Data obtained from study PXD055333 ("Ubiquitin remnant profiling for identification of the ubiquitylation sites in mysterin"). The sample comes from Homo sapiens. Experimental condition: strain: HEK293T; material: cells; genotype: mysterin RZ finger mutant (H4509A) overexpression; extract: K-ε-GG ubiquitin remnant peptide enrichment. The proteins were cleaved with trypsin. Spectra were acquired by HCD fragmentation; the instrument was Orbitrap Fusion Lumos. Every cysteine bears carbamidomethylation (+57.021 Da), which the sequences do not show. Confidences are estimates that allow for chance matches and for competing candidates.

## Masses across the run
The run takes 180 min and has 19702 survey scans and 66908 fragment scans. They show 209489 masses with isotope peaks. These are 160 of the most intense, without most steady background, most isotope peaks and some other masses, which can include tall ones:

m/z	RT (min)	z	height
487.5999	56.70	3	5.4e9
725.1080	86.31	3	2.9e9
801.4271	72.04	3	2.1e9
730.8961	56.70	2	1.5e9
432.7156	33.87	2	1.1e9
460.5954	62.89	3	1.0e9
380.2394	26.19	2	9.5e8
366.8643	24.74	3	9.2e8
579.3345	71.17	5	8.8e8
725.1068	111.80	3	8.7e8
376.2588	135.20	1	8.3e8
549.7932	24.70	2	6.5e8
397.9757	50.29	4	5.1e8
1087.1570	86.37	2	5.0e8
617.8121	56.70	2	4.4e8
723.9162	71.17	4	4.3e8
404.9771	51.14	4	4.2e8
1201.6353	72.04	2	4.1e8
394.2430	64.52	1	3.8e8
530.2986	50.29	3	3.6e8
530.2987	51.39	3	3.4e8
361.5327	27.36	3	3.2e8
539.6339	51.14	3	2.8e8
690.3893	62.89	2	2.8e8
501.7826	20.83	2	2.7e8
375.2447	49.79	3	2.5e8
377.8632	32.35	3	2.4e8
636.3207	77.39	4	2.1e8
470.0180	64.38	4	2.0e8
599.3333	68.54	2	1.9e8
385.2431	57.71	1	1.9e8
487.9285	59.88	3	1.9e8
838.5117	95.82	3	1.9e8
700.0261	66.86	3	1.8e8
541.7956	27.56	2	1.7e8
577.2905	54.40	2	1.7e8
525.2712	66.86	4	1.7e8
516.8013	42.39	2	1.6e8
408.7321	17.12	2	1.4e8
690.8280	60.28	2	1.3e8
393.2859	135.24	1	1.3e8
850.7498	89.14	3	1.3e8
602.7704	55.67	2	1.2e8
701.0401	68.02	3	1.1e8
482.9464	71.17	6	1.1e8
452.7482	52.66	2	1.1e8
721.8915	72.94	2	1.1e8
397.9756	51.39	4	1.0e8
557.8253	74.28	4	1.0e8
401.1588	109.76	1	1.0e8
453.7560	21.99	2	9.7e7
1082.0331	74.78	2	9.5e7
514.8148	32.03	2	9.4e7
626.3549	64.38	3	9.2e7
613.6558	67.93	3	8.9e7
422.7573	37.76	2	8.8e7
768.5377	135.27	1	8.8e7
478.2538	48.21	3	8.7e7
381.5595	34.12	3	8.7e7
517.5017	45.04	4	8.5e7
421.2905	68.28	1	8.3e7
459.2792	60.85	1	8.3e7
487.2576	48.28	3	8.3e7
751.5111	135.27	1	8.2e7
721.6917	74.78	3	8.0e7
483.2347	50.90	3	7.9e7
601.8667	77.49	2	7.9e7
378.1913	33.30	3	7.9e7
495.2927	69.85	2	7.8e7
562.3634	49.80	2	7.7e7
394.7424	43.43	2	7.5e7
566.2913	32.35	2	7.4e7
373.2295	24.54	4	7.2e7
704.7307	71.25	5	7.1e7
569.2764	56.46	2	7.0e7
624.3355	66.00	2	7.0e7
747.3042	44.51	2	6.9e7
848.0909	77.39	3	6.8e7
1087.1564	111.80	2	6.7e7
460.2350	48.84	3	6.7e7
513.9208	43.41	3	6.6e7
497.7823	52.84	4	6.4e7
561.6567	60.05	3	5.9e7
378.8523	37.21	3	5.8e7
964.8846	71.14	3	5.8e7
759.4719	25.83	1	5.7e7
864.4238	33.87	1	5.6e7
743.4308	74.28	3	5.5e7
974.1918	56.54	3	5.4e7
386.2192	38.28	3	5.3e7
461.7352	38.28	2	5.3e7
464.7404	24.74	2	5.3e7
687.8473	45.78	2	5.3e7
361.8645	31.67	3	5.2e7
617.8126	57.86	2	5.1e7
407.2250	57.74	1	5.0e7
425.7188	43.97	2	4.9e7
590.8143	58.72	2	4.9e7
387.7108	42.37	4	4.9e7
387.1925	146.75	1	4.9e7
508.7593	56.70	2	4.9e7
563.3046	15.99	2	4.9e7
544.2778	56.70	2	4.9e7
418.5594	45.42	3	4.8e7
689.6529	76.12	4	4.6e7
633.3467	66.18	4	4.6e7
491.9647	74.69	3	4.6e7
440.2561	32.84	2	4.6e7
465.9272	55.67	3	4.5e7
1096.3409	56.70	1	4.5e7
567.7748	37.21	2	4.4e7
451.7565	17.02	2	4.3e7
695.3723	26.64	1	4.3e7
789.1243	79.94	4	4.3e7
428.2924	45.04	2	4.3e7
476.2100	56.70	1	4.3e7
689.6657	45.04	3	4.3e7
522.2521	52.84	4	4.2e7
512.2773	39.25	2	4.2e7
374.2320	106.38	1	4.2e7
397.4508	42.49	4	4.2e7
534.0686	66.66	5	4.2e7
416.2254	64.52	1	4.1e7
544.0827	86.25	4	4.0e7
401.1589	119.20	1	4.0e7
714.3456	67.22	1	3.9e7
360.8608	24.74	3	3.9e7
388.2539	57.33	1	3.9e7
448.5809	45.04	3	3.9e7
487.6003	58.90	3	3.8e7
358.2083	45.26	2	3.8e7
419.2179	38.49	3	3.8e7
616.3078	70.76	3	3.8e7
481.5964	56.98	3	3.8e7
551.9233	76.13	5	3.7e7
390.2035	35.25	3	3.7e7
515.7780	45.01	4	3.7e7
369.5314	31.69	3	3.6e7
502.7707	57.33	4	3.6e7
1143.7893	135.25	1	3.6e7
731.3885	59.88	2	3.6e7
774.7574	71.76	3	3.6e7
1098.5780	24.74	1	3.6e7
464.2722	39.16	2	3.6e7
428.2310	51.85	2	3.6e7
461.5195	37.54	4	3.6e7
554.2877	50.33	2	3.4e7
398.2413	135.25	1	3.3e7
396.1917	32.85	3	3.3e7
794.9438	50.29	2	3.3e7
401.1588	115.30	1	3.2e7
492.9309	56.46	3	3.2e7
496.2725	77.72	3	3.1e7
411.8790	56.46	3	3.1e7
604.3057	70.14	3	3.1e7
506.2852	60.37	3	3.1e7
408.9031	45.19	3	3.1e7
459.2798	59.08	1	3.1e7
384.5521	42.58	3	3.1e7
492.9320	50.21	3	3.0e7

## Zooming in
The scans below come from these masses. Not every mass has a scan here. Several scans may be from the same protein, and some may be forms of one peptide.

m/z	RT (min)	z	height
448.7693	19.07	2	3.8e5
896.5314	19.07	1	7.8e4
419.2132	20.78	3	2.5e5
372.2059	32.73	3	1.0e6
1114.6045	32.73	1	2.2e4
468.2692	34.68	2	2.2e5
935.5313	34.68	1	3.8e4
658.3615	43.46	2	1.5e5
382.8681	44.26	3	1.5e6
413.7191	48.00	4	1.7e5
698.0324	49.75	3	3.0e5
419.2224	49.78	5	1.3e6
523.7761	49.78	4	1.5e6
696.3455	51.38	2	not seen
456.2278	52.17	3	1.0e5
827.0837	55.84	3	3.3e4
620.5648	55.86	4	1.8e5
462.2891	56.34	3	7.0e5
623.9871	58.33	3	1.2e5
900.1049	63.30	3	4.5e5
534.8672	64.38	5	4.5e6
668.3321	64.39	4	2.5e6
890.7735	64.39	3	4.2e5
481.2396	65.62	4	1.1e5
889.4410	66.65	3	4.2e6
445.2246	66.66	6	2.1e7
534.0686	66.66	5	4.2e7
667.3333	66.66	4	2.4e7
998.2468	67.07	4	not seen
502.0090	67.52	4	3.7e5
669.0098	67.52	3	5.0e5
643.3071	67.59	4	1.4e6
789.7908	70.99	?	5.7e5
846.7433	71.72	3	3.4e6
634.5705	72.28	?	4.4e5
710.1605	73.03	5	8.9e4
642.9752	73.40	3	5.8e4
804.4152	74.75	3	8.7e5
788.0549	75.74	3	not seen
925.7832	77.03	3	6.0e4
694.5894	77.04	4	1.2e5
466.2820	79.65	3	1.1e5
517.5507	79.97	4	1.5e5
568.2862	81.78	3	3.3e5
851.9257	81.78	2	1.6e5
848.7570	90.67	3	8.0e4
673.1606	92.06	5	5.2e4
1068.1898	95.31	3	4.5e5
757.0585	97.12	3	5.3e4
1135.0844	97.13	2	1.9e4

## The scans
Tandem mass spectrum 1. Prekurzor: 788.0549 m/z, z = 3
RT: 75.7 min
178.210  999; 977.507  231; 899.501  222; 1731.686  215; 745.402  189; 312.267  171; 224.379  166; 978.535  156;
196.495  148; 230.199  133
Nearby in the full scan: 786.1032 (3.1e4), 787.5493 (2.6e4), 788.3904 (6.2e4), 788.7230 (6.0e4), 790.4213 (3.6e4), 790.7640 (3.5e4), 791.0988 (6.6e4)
Top hit: GGK[+114.0429]QFILQCDSDPELVQWK, 60%
Protein: Beta-adrenergic receptor kinase 1 (GRK2, P25098), if the peptide is right
Peak assignments:
m/z 745.402: b6
m/z 899.501: y7

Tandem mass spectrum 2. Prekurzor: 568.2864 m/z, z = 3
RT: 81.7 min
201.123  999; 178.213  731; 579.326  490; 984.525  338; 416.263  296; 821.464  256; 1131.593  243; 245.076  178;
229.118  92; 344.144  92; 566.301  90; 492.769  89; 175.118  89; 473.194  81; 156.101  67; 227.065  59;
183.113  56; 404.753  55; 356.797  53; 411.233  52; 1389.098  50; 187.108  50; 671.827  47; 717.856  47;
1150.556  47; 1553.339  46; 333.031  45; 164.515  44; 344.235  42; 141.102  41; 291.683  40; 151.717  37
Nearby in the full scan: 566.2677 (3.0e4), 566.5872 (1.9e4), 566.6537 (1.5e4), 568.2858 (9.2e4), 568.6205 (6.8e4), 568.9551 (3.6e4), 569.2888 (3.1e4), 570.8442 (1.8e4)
Top hit: DIEDVFYK[+114.0429]YGAIR, 99%
Protein: Serine/arginine-rich splicing factor 1 (SRSF1, Q07955)
Peak assignments:
m/z 175.118: y1
m/z 201.123: a2
m/z 227.065: ED-18 internal
m/z 229.118: b2
m/z 245.076: ED internal
m/z 344.144: EDV internal
m/z 411.233: y6(2+)
m/z 416.263: y4
m/z 473.194: b4
m/z 492.769: y7(2+)
m/z 566.301: y8(2+)
m/z 579.326: y5
m/z 821.464: y6
m/z 984.525: y7
m/z 1131.593: y8

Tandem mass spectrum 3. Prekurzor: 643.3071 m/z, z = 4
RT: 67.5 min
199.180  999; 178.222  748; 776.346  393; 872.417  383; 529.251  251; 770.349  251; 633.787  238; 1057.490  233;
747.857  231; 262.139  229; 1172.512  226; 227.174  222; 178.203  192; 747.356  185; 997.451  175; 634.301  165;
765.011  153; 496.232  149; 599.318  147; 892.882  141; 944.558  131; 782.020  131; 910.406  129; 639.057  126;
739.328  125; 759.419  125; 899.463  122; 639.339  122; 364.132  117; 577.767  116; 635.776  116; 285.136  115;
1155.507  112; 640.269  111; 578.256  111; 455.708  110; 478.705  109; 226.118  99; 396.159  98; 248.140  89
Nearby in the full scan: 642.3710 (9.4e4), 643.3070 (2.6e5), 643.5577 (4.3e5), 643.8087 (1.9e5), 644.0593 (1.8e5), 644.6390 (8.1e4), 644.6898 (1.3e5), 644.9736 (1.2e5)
Top hit: LIQFHFHW[+31.9898]GSLDGQGSEHTVDK, 35%
Protein: Carbonic anhydrase 2 (CA2, P00918), if the peptide is right
Peak assignments:
m/z 199.180: a2
m/z 227.174: b2
m/z 262.139: y2
m/z 285.136: FH internal
m/z 529.251: y10(2+)
m/z 577.767: y11-18(2+)
m/z 578.256: y11-17(2+)
m/z 599.318: y5
m/z 634.301: b10-18(2+)
m/z 639.057: precursor-17(4+)
m/z 739.328: y19(3+)
m/z 770.349: b20(3+)
m/z 782.020: y20(3+)
m/z 872.417: y8
m/z 892.882: y16(2+)
m/z 1057.490: y10
m/z 1155.507: y11-17
m/z 1172.512: y11

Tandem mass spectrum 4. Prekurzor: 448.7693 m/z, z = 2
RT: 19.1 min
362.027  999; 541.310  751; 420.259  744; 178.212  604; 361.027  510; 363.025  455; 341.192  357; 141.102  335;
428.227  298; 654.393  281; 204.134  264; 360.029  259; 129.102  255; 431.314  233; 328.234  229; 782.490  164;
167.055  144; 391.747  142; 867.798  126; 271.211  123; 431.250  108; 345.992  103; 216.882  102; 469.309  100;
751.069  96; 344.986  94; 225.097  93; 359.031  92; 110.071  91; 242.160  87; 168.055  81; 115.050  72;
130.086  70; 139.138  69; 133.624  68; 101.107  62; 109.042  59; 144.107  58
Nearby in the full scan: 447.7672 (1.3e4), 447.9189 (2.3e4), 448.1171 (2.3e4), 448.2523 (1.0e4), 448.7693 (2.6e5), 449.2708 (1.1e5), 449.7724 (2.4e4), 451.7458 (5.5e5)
Top hit: K[+114.0429]LLSHGK, 99%
Protein: Large ribosomal subunit protein eL6 (RPL6, Q02878)
Peak assignments:
m/z 101.107: immonium K
m/z 110.071: immonium H
m/z 129.102: y1-18
m/z 130.086: y1-17
m/z 204.134: y2
m/z 328.234: a2
m/z 341.192: y3
m/z 428.227: y4
m/z 469.309: b3
m/z 541.310: y5
m/z 654.393: y6

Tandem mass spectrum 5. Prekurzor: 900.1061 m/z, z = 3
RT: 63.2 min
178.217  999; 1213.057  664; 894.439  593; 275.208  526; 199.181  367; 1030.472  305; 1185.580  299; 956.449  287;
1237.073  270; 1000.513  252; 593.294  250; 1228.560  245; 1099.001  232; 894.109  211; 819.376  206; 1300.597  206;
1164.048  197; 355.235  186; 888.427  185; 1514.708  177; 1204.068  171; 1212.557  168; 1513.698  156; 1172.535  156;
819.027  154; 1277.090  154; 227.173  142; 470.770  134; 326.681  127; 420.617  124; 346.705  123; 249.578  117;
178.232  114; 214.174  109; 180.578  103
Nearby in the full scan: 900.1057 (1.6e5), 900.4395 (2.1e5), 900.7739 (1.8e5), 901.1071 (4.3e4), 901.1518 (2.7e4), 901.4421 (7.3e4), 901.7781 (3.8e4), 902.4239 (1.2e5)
Top hit: LIQFHFHW[+31.9898]GSLDGQGSEHTVDKK, 35%
Protein: Carbonic anhydrase 2 (CA2, P00918), if the peptide is right
Peak assignments:
m/z 199.181: a2
m/z 227.173: b2
m/z 275.208: y2
m/z 355.235: b3
m/z 593.294: y11(2+)
m/z 888.427: y16(2+)
m/z 894.109: precursor-18(3+)
m/z 894.439: precursor-17(3+)
m/z 1000.513: y9
m/z 1030.472: y18(2+)
m/z 1099.001: y19(2+)
m/z 1164.048: y20-17(2+)
m/z 1172.535: y20(2+)
m/z 1185.580: y11
m/z 1212.557: b21(2+)
m/z 1300.597: y12
m/z 1513.698: b12
m/z 1514.708: b12 M+1

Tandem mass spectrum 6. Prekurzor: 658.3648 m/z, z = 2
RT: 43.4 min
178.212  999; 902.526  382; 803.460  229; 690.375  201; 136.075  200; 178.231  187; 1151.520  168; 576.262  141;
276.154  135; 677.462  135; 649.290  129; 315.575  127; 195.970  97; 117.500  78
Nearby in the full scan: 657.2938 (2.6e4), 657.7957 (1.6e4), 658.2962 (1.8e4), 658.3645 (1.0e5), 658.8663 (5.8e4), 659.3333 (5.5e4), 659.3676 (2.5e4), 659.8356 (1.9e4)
Top hit: LNADVLK[+114.0429]TAEK, 85%
Protein: GTPase-activating protein and VPS9 domain-containing protein 1 (GAPVD1, Q14C86)
Peak assignments:
m/z 276.154: y2
m/z 690.375: y5
m/z 803.460: y6
m/z 902.526: y7

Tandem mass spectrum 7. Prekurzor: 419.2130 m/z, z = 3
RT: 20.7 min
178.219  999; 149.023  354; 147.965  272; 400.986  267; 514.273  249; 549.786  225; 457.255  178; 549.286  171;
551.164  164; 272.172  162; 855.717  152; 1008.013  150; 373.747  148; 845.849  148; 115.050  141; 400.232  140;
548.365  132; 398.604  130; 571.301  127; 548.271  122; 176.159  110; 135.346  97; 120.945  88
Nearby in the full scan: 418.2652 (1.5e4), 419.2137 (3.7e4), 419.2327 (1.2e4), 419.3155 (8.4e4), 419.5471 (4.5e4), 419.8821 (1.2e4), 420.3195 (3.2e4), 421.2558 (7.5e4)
Top hit: GTGR[+28.0313]GGGGGGGGGAPR, 35%
Protein: Serine/arginine-rich splicing factor 1 (SRSF1, Q07955), if the peptide is right
Peak assignments:
m/z 272.172: y2
m/z 400.232: b4
m/z 457.255: b5
m/z 514.273: b6
m/z 549.286: y14(2+)
m/z 549.786: y14(2+) M+1
m/z 571.301: b7

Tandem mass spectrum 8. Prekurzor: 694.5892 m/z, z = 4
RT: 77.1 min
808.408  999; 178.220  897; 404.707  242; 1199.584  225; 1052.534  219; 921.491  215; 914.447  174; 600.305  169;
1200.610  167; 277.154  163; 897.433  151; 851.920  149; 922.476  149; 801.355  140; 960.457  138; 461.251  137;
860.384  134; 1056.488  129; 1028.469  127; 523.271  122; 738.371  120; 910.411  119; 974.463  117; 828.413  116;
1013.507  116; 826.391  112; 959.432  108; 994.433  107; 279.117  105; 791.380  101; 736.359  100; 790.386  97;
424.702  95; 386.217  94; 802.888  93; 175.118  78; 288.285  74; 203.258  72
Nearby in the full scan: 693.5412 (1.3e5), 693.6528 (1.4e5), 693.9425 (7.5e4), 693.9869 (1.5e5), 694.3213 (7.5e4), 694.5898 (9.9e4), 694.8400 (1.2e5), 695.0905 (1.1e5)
Top hit: QLK[+114.0429]DNTCVVEFQFMLPTSHPNR, 90%
Protein: Acetyl-CoA carboxylase 1 (ACACA, Q13085)
Peak assignments:
m/z 175.118: y1
m/z 279.117: FM internal
m/z 386.217: y3
m/z 404.707: y7(2+)
m/z 461.251: y8(2+)
m/z 523.271: y4
m/z 600.305: y10(2+)
m/z 790.386: y7-18
m/z 791.380: y7-17
m/z 808.408: y7
m/z 851.920: y14(2+)
m/z 921.491: y8
m/z 1052.534: y9
m/z 1056.488: b8-17
m/z 1199.584: y10

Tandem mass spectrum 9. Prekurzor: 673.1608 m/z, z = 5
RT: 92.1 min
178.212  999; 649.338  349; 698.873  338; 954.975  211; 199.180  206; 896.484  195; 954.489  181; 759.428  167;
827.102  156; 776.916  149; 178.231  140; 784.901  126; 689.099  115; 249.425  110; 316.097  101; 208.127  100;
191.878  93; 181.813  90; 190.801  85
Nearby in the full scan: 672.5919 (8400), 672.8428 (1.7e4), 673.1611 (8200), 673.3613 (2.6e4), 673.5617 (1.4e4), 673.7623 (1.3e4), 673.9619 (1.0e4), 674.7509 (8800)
Top hit: LIAEK[+114.0429]VQAERPDTMLGVVCGALHVADVSLR, 60%
Protein: Acetyl-CoA carboxylase 1 (ACACA, Q13085), if the peptide is right
Peak assignments:
m/z 199.180: a2
m/z 649.338: y12(2+)
m/z 698.873: y13(2+)
m/z 759.428: y7
m/z 776.916: y15(2+)
m/z 896.484: y8

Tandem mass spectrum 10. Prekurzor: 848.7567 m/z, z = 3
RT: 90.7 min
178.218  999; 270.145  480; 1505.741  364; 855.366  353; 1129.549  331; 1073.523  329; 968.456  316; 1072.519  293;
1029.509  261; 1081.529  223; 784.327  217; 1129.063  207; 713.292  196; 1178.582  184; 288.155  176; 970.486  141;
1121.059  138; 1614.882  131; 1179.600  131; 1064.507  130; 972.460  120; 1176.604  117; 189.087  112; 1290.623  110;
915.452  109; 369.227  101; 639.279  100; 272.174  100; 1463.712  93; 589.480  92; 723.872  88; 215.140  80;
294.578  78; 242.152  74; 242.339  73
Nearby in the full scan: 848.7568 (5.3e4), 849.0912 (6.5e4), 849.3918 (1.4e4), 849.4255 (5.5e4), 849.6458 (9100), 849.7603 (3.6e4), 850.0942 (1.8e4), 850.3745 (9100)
Top hit: STVLSLDWHPNNVLLAAGSCDFK, 90%
Protein: Actin-related protein 2/3 complex subunit 1A (ARPC1A, Q92747) (or a close relative)
Peak assignments:
m/z 189.087: b2
m/z 270.145: b3-18
m/z 288.155: b3
m/z 713.292: y6
m/z 784.327: y7
m/z 855.366: y8
m/z 968.456: y9
m/z 972.460: y17(2+)
m/z 1064.507: y10-17
m/z 1072.519: y19(2+)
m/z 1081.529: y10
m/z 1129.063: y20(2+)
m/z 1178.582: y21(2+)
m/z 1463.712: b13
m/z 1505.741: y14

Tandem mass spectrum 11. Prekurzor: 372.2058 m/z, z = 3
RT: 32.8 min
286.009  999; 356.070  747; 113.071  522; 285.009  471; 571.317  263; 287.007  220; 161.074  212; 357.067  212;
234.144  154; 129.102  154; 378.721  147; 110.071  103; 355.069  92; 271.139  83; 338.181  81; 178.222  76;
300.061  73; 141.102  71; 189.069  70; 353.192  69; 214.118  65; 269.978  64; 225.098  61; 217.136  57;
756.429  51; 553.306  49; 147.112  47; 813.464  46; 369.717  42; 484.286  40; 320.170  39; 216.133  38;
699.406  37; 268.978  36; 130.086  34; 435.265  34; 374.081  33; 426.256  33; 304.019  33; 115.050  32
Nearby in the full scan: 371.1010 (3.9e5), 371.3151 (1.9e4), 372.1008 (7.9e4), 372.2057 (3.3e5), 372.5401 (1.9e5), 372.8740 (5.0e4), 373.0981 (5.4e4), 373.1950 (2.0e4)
Top hit: GMLK[+114.0429]SIHSK, 99%
Protein: Golgi SNAP receptor complex member 1 (GOSR1, O95249)
Peak assignments:
m/z 110.071: immonium H
m/z 129.102: y1-18
m/z 130.086: y1-17
m/z 147.112: y1
m/z 161.074: a2
m/z 189.069: b2
m/z 216.133: y2-18
m/z 234.144: y2
m/z 353.192: y3-18
m/z 484.286: y4
m/z 553.306: y5-18
m/z 571.317: y5

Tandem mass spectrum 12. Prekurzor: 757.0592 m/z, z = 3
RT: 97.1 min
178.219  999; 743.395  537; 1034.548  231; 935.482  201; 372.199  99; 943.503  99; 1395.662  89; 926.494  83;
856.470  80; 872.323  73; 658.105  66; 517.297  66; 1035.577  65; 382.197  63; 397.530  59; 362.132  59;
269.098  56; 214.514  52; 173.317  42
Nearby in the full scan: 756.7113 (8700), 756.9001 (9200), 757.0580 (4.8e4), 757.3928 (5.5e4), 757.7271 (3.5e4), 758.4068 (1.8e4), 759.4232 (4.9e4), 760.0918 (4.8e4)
Top hit: LGPGGLDPVEVYESLPEELQK, 90%
Protein: Hsp90 co-chaperone Cdc37 (CDC37, Q16543)
Peak assignments:
m/z 372.199: y6(2+)
m/z 517.297: y4
m/z 743.395: y6
m/z 856.470: y7
m/z 935.482: b10
m/z 943.503: y8
m/z 1034.548: b11
m/z 1395.662: b14-18

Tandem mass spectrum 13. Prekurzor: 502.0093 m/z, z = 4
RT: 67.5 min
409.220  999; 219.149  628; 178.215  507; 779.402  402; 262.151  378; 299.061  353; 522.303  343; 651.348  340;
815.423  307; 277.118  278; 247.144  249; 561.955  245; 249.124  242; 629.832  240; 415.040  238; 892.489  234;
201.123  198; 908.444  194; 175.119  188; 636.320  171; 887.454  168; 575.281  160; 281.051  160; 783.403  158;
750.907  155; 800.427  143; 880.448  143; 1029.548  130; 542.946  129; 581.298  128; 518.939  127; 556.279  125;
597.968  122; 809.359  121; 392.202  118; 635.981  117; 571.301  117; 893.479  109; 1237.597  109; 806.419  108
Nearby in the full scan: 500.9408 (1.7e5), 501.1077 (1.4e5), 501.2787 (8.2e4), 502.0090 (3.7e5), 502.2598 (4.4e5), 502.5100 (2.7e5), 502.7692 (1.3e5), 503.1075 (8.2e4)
Top hit: VFEEK[+114.0429]TQHLQELFSR, 99%
Protein: Probable ATP-dependent RNA helicase DDX20 (DDX20, Q9UHI6)
Peak assignments:
m/z 175.119: y1
m/z 219.149: a2
m/z 247.144: b2
m/z 249.124: FE-28 internal
m/z 262.151: y2
m/z 277.118: FE internal
m/z 409.220: y3
m/z 522.303: y4
m/z 629.832: y10(2+)
m/z 635.981: y14(3+)
m/z 636.320: y14(3+) M+1
m/z 651.348: y5
m/z 750.907: y11(2+)
m/z 779.402: y6
m/z 806.419: y12-18(2+)
m/z 815.423: y12(2+)
m/z 892.489: y7
m/z 1029.548: y8

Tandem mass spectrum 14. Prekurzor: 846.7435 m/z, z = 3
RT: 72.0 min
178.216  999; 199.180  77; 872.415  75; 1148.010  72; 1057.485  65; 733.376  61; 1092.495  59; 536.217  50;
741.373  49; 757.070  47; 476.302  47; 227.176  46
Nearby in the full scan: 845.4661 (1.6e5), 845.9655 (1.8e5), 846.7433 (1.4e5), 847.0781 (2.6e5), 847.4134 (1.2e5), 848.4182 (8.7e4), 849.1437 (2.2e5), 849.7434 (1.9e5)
Top hit: LIQFHFHWGSLDGQGSEHTVDK, 60%
Protein: Carbonic anhydrase 2 (CA2, P00918), if the peptide is right
Peak assignments:
m/z 199.180: a2
m/z 227.176: b2
m/z 741.373: b12(2+)
m/z 872.415: y8
m/z 1057.485: y10
m/z 1092.495: y19(2+)
m/z 1148.010: y20-17(2+)

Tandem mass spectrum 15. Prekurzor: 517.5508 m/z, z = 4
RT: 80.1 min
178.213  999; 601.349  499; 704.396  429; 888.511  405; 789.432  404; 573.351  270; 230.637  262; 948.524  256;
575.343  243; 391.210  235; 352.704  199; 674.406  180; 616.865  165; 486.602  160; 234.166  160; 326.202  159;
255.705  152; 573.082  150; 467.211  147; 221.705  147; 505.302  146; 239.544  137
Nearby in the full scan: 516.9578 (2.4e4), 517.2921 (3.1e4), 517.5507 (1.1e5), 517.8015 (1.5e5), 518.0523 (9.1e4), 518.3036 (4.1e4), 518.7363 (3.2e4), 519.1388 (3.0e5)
Top hit: VGSAKPGLQK[+114.0429]VVDVLDSIK, 30%; or VGSAK[+114.0429]PGLQKVVDVLDSIK, 30%
Protein: Carbonic anhydrase 2 (CA2, P00918), if the peptide is right
Peak assignments (first sequence):
m/z 575.343: y5
m/z 674.406: y6
m/z 789.432: y7
m/z 888.511: y8

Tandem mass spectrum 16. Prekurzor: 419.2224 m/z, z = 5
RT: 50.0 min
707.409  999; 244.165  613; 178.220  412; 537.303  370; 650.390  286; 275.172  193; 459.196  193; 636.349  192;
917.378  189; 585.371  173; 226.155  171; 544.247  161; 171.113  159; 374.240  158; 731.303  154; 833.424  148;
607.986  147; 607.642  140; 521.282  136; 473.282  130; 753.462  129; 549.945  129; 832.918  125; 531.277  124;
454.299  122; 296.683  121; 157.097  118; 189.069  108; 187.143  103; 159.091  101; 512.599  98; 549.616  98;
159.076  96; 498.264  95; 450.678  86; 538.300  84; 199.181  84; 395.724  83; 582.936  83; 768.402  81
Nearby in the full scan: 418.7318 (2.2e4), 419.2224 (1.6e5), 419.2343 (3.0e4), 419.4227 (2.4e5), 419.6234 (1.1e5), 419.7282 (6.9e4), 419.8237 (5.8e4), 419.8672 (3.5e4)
Top hit: GITGVEDKESWHGK[+114.0429]PLPK, 85%; or GITGVEDK[+114.0429]ESWHGKPLPK, 5%
Protein: Transketolase (TKT, P29401)
Peak assignments (first sequence):
m/z 159.091: immonium W
m/z 171.113: b2
m/z 226.155: y2-18
m/z 244.165: y2
m/z 454.299: y4
m/z 512.599: y12(3+)
m/z 607.642: y15(3+)
m/z 753.462: y6
m/z 768.402: y12(2+)
m/z 832.918: y13(2+)
m/z 833.424: y13(2+) M+1

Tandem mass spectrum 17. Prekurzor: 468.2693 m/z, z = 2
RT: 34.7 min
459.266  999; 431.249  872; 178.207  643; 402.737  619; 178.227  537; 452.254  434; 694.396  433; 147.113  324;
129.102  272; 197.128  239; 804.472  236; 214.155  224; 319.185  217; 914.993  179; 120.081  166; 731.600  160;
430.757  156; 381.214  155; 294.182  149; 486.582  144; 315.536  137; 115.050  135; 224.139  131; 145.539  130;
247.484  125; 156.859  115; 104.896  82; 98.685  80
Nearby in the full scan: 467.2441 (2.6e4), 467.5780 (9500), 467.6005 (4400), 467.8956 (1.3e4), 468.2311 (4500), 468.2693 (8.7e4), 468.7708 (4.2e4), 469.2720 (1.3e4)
Top hit: QIK[+114.0429]ASFK, 95%
Protein: Carbonic anhydrase 2 (CA2, P00918)
Peak assignments:
m/z 120.081: immonium F
m/z 129.102: y1-18
m/z 147.113: y1
m/z 214.155: a2
m/z 224.139: b2-18
m/z 294.182: y2
m/z 381.214: y3
m/z 452.254: y4
m/z 459.266: precursor-18(2+)
m/z 694.396: y5

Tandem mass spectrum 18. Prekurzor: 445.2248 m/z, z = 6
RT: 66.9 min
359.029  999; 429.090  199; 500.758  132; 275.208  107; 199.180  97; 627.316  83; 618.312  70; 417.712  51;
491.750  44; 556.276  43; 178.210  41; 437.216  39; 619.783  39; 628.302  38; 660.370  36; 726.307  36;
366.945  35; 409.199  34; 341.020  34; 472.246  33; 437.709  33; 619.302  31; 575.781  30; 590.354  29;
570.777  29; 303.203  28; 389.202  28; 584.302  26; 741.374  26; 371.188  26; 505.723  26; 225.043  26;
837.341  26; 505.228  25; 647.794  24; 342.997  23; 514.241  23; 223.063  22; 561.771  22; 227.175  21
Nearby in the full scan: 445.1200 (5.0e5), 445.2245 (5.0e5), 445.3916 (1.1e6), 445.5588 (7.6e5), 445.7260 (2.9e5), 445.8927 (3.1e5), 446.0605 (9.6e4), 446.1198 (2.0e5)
Top hit: LIQFHFHWGSLDGQGSEHTVDKK, 90%
Protein: Carbonic anhydrase 2 (CA2, P00918)
Peak assignments:
m/z 199.180: a2
m/z 227.175: b2
m/z 275.208: y2
m/z 472.246: y8(2+)
m/z 491.750: y9-18(2+)
m/z 500.758: y9(2+)
m/z 556.276: b14(3+)
m/z 590.354: y5
m/z 618.312: b10-18(2+)
m/z 627.316: b10(2+)
m/z 741.374: b12(2+)

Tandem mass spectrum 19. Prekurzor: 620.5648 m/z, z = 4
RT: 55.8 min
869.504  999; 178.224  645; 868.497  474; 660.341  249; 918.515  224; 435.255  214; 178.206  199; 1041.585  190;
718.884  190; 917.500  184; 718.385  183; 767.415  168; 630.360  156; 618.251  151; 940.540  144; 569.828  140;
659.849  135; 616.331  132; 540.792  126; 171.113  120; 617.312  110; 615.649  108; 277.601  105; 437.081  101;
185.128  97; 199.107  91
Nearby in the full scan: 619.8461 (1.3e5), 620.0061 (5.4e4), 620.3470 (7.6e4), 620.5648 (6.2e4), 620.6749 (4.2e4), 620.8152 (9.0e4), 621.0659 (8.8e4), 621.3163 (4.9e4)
Top hit: M[+15.9949]QLDNPSK[+114.0429]VQQAELHTGSLPR, 90%
Protein: Acetyl-CoA carboxylase 1 (ACACA, Q13085)
Peak assignments:
m/z 540.792: y10(2+)
m/z 617.312: b15(3+)
m/z 618.251: b5
m/z 630.360: y6
m/z 659.849: y12-18(2+)
m/z 660.341: y12-17(2+)
m/z 718.385: y13(2+)
m/z 718.884: y13(2+) M+1
m/z 767.415: y7

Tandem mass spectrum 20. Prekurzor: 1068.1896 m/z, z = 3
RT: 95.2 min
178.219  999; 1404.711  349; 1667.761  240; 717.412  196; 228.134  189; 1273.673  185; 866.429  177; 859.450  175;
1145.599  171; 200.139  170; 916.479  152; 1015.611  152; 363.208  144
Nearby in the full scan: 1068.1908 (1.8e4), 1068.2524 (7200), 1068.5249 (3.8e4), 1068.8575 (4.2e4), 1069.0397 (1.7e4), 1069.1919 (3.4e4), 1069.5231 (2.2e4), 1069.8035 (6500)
Top hit: NLTEDNSQNQDLIAK[+114.0429]MEEQGLADASLLK, 60%
Protein: Ataxin-10 (ATXN10, Q9UBB4), if the peptide is right
Peak assignments:
m/z 200.139: a2
m/z 228.134: b2
m/z 717.412: y7
m/z 859.450: y15(2+)
m/z 1273.673: y12
m/z 1404.711: y13

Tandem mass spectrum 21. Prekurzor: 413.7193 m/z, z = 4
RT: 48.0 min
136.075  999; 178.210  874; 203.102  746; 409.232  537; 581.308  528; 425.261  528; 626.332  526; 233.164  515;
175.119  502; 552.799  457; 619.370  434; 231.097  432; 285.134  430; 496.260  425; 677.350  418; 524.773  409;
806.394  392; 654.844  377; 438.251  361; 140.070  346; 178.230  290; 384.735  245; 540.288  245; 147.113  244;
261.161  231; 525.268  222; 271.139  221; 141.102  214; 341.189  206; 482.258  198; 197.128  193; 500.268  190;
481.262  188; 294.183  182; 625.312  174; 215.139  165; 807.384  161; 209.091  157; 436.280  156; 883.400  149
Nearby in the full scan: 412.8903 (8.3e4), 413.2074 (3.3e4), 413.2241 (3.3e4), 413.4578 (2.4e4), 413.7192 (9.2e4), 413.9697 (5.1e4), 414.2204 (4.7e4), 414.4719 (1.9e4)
Top hit: TELFLK[+114.0429]EHDHLR, 99%
Protein: Golgi SNAP receptor complex member 1 (GOSR1, O95249)
Peak assignments:
m/z 175.119: y1
m/z 203.102: a2
m/z 231.097: b2
m/z 425.261: y3
m/z 540.288: y4
m/z 581.308: y8(2+)
m/z 654.844: y9(2+)
m/z 677.350: y5
m/z 806.394: y6

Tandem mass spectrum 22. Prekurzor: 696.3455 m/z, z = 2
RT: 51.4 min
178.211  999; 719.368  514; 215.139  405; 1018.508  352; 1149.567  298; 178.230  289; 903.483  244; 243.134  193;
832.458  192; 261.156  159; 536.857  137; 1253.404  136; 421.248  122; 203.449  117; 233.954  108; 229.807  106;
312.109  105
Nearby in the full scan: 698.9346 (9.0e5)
Top hit: ELMDAITK[+114.0429]DNK, 90%; or ELMDAITKDNK[+114.0429], 5%
Protein: Ubiquitin carboxyl-terminal hydrolase 38 (USP38, Q8NB14)
Peak assignments (first sequence):
m/z 215.139: a2
m/z 243.134: b2
m/z 261.156: y2
m/z 719.368: y5
m/z 832.458: y6
m/z 903.483: y7
m/z 1018.508: y8
m/z 1149.567: y9

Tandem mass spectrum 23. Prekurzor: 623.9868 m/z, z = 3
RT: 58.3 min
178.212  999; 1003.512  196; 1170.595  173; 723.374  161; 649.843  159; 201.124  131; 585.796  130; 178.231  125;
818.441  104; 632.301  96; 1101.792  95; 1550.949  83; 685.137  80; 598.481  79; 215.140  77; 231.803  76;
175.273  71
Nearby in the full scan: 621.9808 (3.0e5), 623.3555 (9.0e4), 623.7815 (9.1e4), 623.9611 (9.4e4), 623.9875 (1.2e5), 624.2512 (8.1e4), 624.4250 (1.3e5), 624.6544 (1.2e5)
Top hit: [-17.0265]-QEALFKPQAK[+114.0429]DDINR, 90%
Protein: TRAF family member-associated NF-kappa-B activator (TANK, Q92844)
Peak assignments:
m/z 585.796: y9(2+)
m/z 632.301: y5
m/z 649.843: y10(2+)
m/z 723.374: y11(2+)
m/z 1170.595: y9

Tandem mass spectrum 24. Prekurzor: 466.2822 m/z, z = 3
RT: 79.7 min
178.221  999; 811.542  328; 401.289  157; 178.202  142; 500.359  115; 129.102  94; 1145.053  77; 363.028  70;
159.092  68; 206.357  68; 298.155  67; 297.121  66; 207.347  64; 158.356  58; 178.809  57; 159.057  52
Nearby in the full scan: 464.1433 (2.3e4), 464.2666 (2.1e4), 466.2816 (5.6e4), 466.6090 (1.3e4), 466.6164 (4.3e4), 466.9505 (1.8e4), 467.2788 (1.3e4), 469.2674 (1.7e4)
Top hit: DGVWKPTLVILR, 90%
Protein: Actin-related protein 2/3 complex subunit 1A (ARPC1A, Q92747)
Peak assignments:
m/z 159.092: immonium W
m/z 401.289: y3
m/z 500.359: y4
m/z 811.542: y7

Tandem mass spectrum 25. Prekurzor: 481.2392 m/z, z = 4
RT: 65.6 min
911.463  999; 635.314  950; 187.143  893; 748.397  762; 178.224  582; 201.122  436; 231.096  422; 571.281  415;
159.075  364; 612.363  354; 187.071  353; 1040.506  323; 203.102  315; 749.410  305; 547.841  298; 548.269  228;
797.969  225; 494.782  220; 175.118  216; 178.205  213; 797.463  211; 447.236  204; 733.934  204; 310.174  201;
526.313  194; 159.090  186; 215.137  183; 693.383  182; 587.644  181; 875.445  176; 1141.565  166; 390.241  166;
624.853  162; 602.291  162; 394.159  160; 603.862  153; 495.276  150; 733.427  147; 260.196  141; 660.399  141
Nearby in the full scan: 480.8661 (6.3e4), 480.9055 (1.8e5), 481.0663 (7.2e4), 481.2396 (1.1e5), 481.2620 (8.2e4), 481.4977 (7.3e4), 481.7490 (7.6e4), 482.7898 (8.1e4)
Top hit: unassigned

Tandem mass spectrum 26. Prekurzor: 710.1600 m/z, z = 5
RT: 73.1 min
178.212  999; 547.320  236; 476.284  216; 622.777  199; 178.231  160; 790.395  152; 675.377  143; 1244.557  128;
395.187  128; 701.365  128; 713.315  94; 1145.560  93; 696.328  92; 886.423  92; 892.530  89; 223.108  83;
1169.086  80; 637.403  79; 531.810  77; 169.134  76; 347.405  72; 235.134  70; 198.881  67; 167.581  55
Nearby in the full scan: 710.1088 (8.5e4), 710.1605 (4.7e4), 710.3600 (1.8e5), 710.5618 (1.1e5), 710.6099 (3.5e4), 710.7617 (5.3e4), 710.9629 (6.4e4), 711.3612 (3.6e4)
Top hit: QSPVDIDTHTAKYDPSLK[+114.0429]PLSVSYDQATSLR, 30%; or QSPVDIDTHTAK[+114.0429]YDPSLKPLSVSYDQATSLR, 30%
Protein: Carbonic anhydrase 2 (CA2, P00918), if the peptide is right
Peak assignments (first sequence):
m/z 395.187: b4-17
m/z 476.284: y4
m/z 547.320: y5
m/z 675.377: y6
m/z 790.395: y7

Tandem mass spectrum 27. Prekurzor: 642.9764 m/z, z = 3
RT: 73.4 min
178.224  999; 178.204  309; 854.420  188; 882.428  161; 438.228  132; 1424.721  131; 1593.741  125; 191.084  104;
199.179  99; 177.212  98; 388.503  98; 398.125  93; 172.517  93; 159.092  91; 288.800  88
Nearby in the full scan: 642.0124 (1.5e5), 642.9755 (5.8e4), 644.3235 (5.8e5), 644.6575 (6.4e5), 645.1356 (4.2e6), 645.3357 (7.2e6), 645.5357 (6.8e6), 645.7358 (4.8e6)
Top hit: SMPWNVDTLSK[+114.0429]DGFSK selected as M+1, 80%
Protein: Hsp90 co-chaperone Cdc37 (CDC37, Q16543), if the peptide is right
Peak assignments:
m/z 159.092: immonium W
m/z 191.084: a2
m/z 438.228: y4
m/z 854.420: y14(2+)
m/z 882.428: y7
m/z 1424.721: y12
m/z 1593.741: y13-17

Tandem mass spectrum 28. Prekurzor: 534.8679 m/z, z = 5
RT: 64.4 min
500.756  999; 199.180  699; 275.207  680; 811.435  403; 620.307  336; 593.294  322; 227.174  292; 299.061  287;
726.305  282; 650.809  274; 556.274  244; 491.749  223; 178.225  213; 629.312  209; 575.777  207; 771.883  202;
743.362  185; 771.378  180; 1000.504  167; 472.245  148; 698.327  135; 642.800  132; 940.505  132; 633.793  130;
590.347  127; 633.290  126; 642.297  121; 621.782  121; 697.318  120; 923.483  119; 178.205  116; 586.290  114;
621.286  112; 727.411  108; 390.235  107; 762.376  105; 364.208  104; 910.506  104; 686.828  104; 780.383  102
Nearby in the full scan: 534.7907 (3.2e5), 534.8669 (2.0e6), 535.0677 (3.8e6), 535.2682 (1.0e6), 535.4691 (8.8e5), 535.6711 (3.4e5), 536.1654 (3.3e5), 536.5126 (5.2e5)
Compared with scan 18, the neutral mass is about 4.00 Da heavier. Recurring here: scan 18's b2, y2, y5, y8(2+) and y9(2+). Moved by the same mass, divided by the ion's charge: that scan's b10(2+) to 629.312, b12(2+) to 743.362.
Top hit: LIQFHFHW[+3.9949]GSLDGQGSEHTVDKK, 85%
Protein: Carbonic anhydrase 2 (CA2, P00918)
Peak assignments:
m/z 199.180: a2
m/z 227.174: b2
m/z 275.207: y2
m/z 364.208: y6(2+)
m/z 390.235: y3
m/z 472.245: y8(2+)
m/z 491.749: y9-18(2+)
m/z 500.756: y9(2+)
m/z 556.274: y10-17(2+)
m/z 590.347: y5
m/z 593.294: y11(2+)
m/z 620.307: b10-18(2+)
m/z 629.312: b10(2+)
m/z 642.297: y12-17(2+)
m/z 642.800: y12-17(2+) M+1
m/z 650.809: y12(2+)
m/z 727.411: y6
m/z 743.362: b12(2+)
m/z 771.883: b13(2+)
m/z 923.483: b7
m/z 1000.504: y9

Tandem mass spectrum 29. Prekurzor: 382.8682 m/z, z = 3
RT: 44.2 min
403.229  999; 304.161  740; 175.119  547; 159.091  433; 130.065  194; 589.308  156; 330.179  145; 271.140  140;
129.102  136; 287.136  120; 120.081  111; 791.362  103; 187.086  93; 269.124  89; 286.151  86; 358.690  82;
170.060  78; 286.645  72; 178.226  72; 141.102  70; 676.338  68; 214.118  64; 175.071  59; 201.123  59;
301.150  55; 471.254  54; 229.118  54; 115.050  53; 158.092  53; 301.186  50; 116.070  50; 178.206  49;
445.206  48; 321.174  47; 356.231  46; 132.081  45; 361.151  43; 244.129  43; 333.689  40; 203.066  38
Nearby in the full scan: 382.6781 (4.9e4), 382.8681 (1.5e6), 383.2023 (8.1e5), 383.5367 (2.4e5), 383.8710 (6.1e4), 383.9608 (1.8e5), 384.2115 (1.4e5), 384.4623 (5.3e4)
Top hit: KDINSWVER, 99%
Protein: Serpin B10 (SERPINB10, P48595)
Peak assignments:
m/z 158.092: y1-17
m/z 159.091: immonium W
m/z 175.119: y1
m/z 201.123: DI-28 internal
m/z 229.118: DI internal
m/z 244.129: b2
m/z 286.151: y2-18
m/z 286.645: y4-17(2+)
m/z 287.136: y2-17
m/z 304.161: y2
m/z 403.229: y3
m/z 471.254: b4
m/z 589.308: y4
m/z 676.338: y5

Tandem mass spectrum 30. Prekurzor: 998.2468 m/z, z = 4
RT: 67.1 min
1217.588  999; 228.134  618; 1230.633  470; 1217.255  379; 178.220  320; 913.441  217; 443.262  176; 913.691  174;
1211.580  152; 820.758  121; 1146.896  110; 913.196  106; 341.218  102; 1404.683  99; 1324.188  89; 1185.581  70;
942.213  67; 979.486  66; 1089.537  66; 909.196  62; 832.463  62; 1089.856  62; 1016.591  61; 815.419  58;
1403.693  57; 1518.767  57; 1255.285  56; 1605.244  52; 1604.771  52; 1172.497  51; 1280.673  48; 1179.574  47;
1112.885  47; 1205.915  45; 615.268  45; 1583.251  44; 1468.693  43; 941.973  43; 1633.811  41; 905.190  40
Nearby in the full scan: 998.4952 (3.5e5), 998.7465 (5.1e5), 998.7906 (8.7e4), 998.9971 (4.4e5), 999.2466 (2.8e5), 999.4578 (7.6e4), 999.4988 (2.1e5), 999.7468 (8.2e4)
Top hit: LNIPDTATETQCSVPIQCTDKTDKQEALFK[+114.0429]PQAK, 60%
Protein: TRAF family member-associated NF-kappa-B activator (TANK, Q92844), if the peptide is right
Peak assignments:
m/z 228.134: b2
m/z 341.218: b3
m/z 443.262: y4
m/z 820.758: y20(3+)
m/z 832.463: y6
m/z 913.196: y31(4+)
m/z 913.441: y31(4+) M+1
m/z 913.691: y31(4+) M+2
m/z 1016.591: y8
m/z 1112.885: y28(3+)
m/z 1217.255: y31(3+)
m/z 1217.588: y31(3+) M+1
m/z 1230.633: y20(2+)
m/z 1403.693: y23(2+)

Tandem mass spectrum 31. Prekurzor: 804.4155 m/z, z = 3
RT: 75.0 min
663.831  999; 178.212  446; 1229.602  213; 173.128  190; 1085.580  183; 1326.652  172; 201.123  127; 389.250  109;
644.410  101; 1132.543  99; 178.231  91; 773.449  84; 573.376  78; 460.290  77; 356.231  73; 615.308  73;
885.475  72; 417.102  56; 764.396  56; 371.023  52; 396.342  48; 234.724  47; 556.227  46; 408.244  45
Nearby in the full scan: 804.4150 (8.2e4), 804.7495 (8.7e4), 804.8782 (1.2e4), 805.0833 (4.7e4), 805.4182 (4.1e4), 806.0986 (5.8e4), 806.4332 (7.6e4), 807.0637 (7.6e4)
Top hit: TVLK[+114.0429]LASEEPPDDEEALATIR, 90%
Protein: Ataxin-10 (ATXN10, Q9UBB4)
Peak assignments:
m/z 173.128: a2
m/z 201.123: b2
m/z 356.231: LK[+114.0429] internal
m/z 389.250: y3
m/z 460.290: y4
m/z 573.376: y5
m/z 615.308: y11(2+)
m/z 644.410: y6
m/z 663.831: y12(2+)
m/z 773.449: y7
m/z 885.475: y8-17
m/z 1085.580: b9
m/z 1132.543: y10
m/z 1229.602: y11
m/z 1326.652: y12

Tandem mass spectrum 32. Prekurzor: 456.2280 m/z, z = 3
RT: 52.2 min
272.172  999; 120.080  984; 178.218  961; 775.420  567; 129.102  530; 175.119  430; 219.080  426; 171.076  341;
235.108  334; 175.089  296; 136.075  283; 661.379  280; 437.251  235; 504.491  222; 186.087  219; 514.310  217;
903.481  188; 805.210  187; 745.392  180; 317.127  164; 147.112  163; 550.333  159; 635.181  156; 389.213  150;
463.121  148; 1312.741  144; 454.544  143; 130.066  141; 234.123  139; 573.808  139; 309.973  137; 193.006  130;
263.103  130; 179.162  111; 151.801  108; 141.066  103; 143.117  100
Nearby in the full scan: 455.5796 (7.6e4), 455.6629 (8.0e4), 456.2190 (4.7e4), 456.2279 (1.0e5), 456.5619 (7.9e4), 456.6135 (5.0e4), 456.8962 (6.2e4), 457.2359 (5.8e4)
Top hit: MANFQNFK[+114.0429]PR, 99%
Protein: Hypoxia-inducible factor 1-alpha inhibitor (HIF1AN, Q9NWT6)
Peak assignments:
m/z 120.080: immonium F
m/z 175.089: a2
m/z 175.119: y1
m/z 272.172: y2
m/z 317.127: b3
m/z 514.310: y3
m/z 661.379: y4
m/z 775.420: y5
m/z 903.481: y6

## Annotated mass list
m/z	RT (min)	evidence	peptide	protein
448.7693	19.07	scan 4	K[+114.0429]LLSHGK	RPL6
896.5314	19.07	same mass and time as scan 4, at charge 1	K[+114.0429]LLSHGK	RPL6
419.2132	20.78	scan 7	GTGR[+28.0313]GGGGGGGGGAPR (only a guess)	SRSF1, if the peptide is right
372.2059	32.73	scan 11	GMLK[+114.0429]SIHSK	GOSR1
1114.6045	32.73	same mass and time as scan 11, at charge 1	GMLK[+114.0429]SIHSK	GOSR1
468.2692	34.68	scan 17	QIK[+114.0429]ASFK	CA2
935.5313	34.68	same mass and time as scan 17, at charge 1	QIK[+114.0429]ASFK	CA2
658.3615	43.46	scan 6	LNADVLK[+114.0429]TAEK	GAPVD1
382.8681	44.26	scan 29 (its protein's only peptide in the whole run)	KDINSWVER	SERPINB10 (rests on one peptide)
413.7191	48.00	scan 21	TELFLK[+114.0429]EHDHLR	GOSR1
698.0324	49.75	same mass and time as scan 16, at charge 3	GITGVEDKESWHGK[+114.0429]PLPK (site uncertain)	TKT
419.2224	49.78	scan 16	GITGVEDKESWHGK[+114.0429]PLPK (site uncertain)	TKT
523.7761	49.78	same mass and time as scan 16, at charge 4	GITGVEDKESWHGK[+114.0429]PLPK (site uncertain)	TKT
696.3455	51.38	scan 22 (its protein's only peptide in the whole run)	ELMDAITK[+114.0429]DNK (site uncertain)	USP38 (rests on one peptide)
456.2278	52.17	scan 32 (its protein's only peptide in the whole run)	MANFQNFK[+114.0429]PR	HIF1AN (rests on one peptide)
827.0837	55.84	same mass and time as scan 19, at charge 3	M[+15.9949]QLDNPSK[+114.0429]VQQAELHTGSLPR	ACACA
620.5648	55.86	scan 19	M[+15.9949]QLDNPSK[+114.0429]VQQAELHTGSLPR	ACACA
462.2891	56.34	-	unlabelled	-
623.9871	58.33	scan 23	[-17.0265]-QEALFKPQAK[+114.0429]DDINR	TANK
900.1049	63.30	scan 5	LIQFHFHW[+31.9898]GSLDGQGSEHTVDKK (only a guess)	CA2, if the peptide is right
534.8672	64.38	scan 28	LIQFHFHW[+3.9949]GSLDGQGSEHTVDKK	CA2
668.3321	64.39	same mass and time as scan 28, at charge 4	LIQFHFHW[+3.9949]GSLDGQGSEHTVDKK	CA2
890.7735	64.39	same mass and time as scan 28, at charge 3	LIQFHFHW[+3.9949]GSLDGQGSEHTVDKK	CA2
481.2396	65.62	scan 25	unlabelled	-
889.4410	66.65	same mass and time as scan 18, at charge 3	LIQFHFHWGSLDGQGSEHTVDKK	CA2
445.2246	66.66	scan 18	LIQFHFHWGSLDGQGSEHTVDKK	CA2
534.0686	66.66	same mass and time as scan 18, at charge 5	LIQFHFHWGSLDGQGSEHTVDKK	CA2
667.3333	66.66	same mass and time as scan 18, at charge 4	LIQFHFHWGSLDGQGSEHTVDKK	CA2
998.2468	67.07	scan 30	LNIPDTATETQCSVPIQCTDKTDKQEALFK[+114.0429]PQAK (uncertain)	TANK, if the peptide is right
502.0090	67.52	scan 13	VFEEK[+114.0429]TQHLQELFSR	DDX20
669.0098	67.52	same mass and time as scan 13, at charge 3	VFEEK[+114.0429]TQHLQELFSR	DDX20
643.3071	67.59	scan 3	LIQFHFHW[+31.9898]GSLDGQGSEHTVDK (only a guess)	CA2, if the peptide is right
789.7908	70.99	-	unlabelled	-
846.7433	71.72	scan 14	LIQFHFHWGSLDGQGSEHTVDK (uncertain)	CA2, if the peptide is right
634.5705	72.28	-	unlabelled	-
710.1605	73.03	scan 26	QSPVDIDTHTAKYDPSLK[+114.0429]PLSVSYDQATSLR (only a guess)	CA2, if the peptide is right
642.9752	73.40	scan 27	SMPWNVDTLSK[+114.0429]DGFSK selected as M+1 (uncertain)	CDC37, if the peptide is right
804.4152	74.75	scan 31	TVLK[+114.0429]LASEEPPDDEEALATIR	ATXN10
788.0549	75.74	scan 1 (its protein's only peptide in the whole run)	GGK[+114.0429]QFILQCDSDPELVQWK (uncertain)	GRK2, if the peptide is right (rests on one peptide)
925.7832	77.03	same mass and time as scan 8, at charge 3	QLK[+114.0429]DNTCVVEFQFMLPTSHPNR	ACACA
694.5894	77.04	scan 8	QLK[+114.0429]DNTCVVEFQFMLPTSHPNR	ACACA
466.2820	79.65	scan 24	DGVWKPTLVILR	ARPC1A
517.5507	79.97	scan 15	VGSAKPGLQK[+114.0429]VVDVLDSIK (only a guess)	CA2, if the peptide is right
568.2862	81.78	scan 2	DIEDVFYK[+114.0429]YGAIR	SRSF1
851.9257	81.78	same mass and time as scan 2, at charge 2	DIEDVFYK[+114.0429]YGAIR	SRSF1
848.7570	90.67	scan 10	STVLSLDWHPNNVLLAAGSCDFK	ARPC1A (or a close relative)
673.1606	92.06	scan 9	LIAEK[+114.0429]VQAERPDTMLGVVCGALHVADVSLR (uncertain)	ACACA, if the peptide is right
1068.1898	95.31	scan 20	NLTEDNSQNQDLIAK[+114.0429]MEEQGLADASLLK (uncertain)	ATXN10, if the peptide is right
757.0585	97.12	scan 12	LGPGGLDPVEVYESLPEELQK	CDC37
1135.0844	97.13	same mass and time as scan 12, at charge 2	LGPGGLDPVEVYESLPEELQK	CDC37

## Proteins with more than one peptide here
- Scans 8 and 19: 2 peptides of Acetyl-CoA carboxylase 1 (ACACA, Q13085). These scans cover residues 818-838 and 1170-1191 of its 2346 residues. Scan 9 may belong here too.
- Scans 10 and 24: 2 peptides of Actin-related protein 2/3 complex subunit 1A (ARPC1A, Q92747). These scans cover residues 83-94 and 143-165 of its 370 residues. 1 of the peptides could also come from a close relative.
- Scans 11 and 21: 2 peptides of Golgi SNAP receptor complex member 1 (GOSR1, O95249). These scans cover residues 160-171 and 196-204 of its 250 residues.
- Scans 17, 18 and 28: 2 peptides of Carbonic anhydrase 2 (CA2, P00918). These scans cover residues 90-112 and 254-260 of its 260 residues. Scans 3, 5, 14, 15 and 26 may belong here too.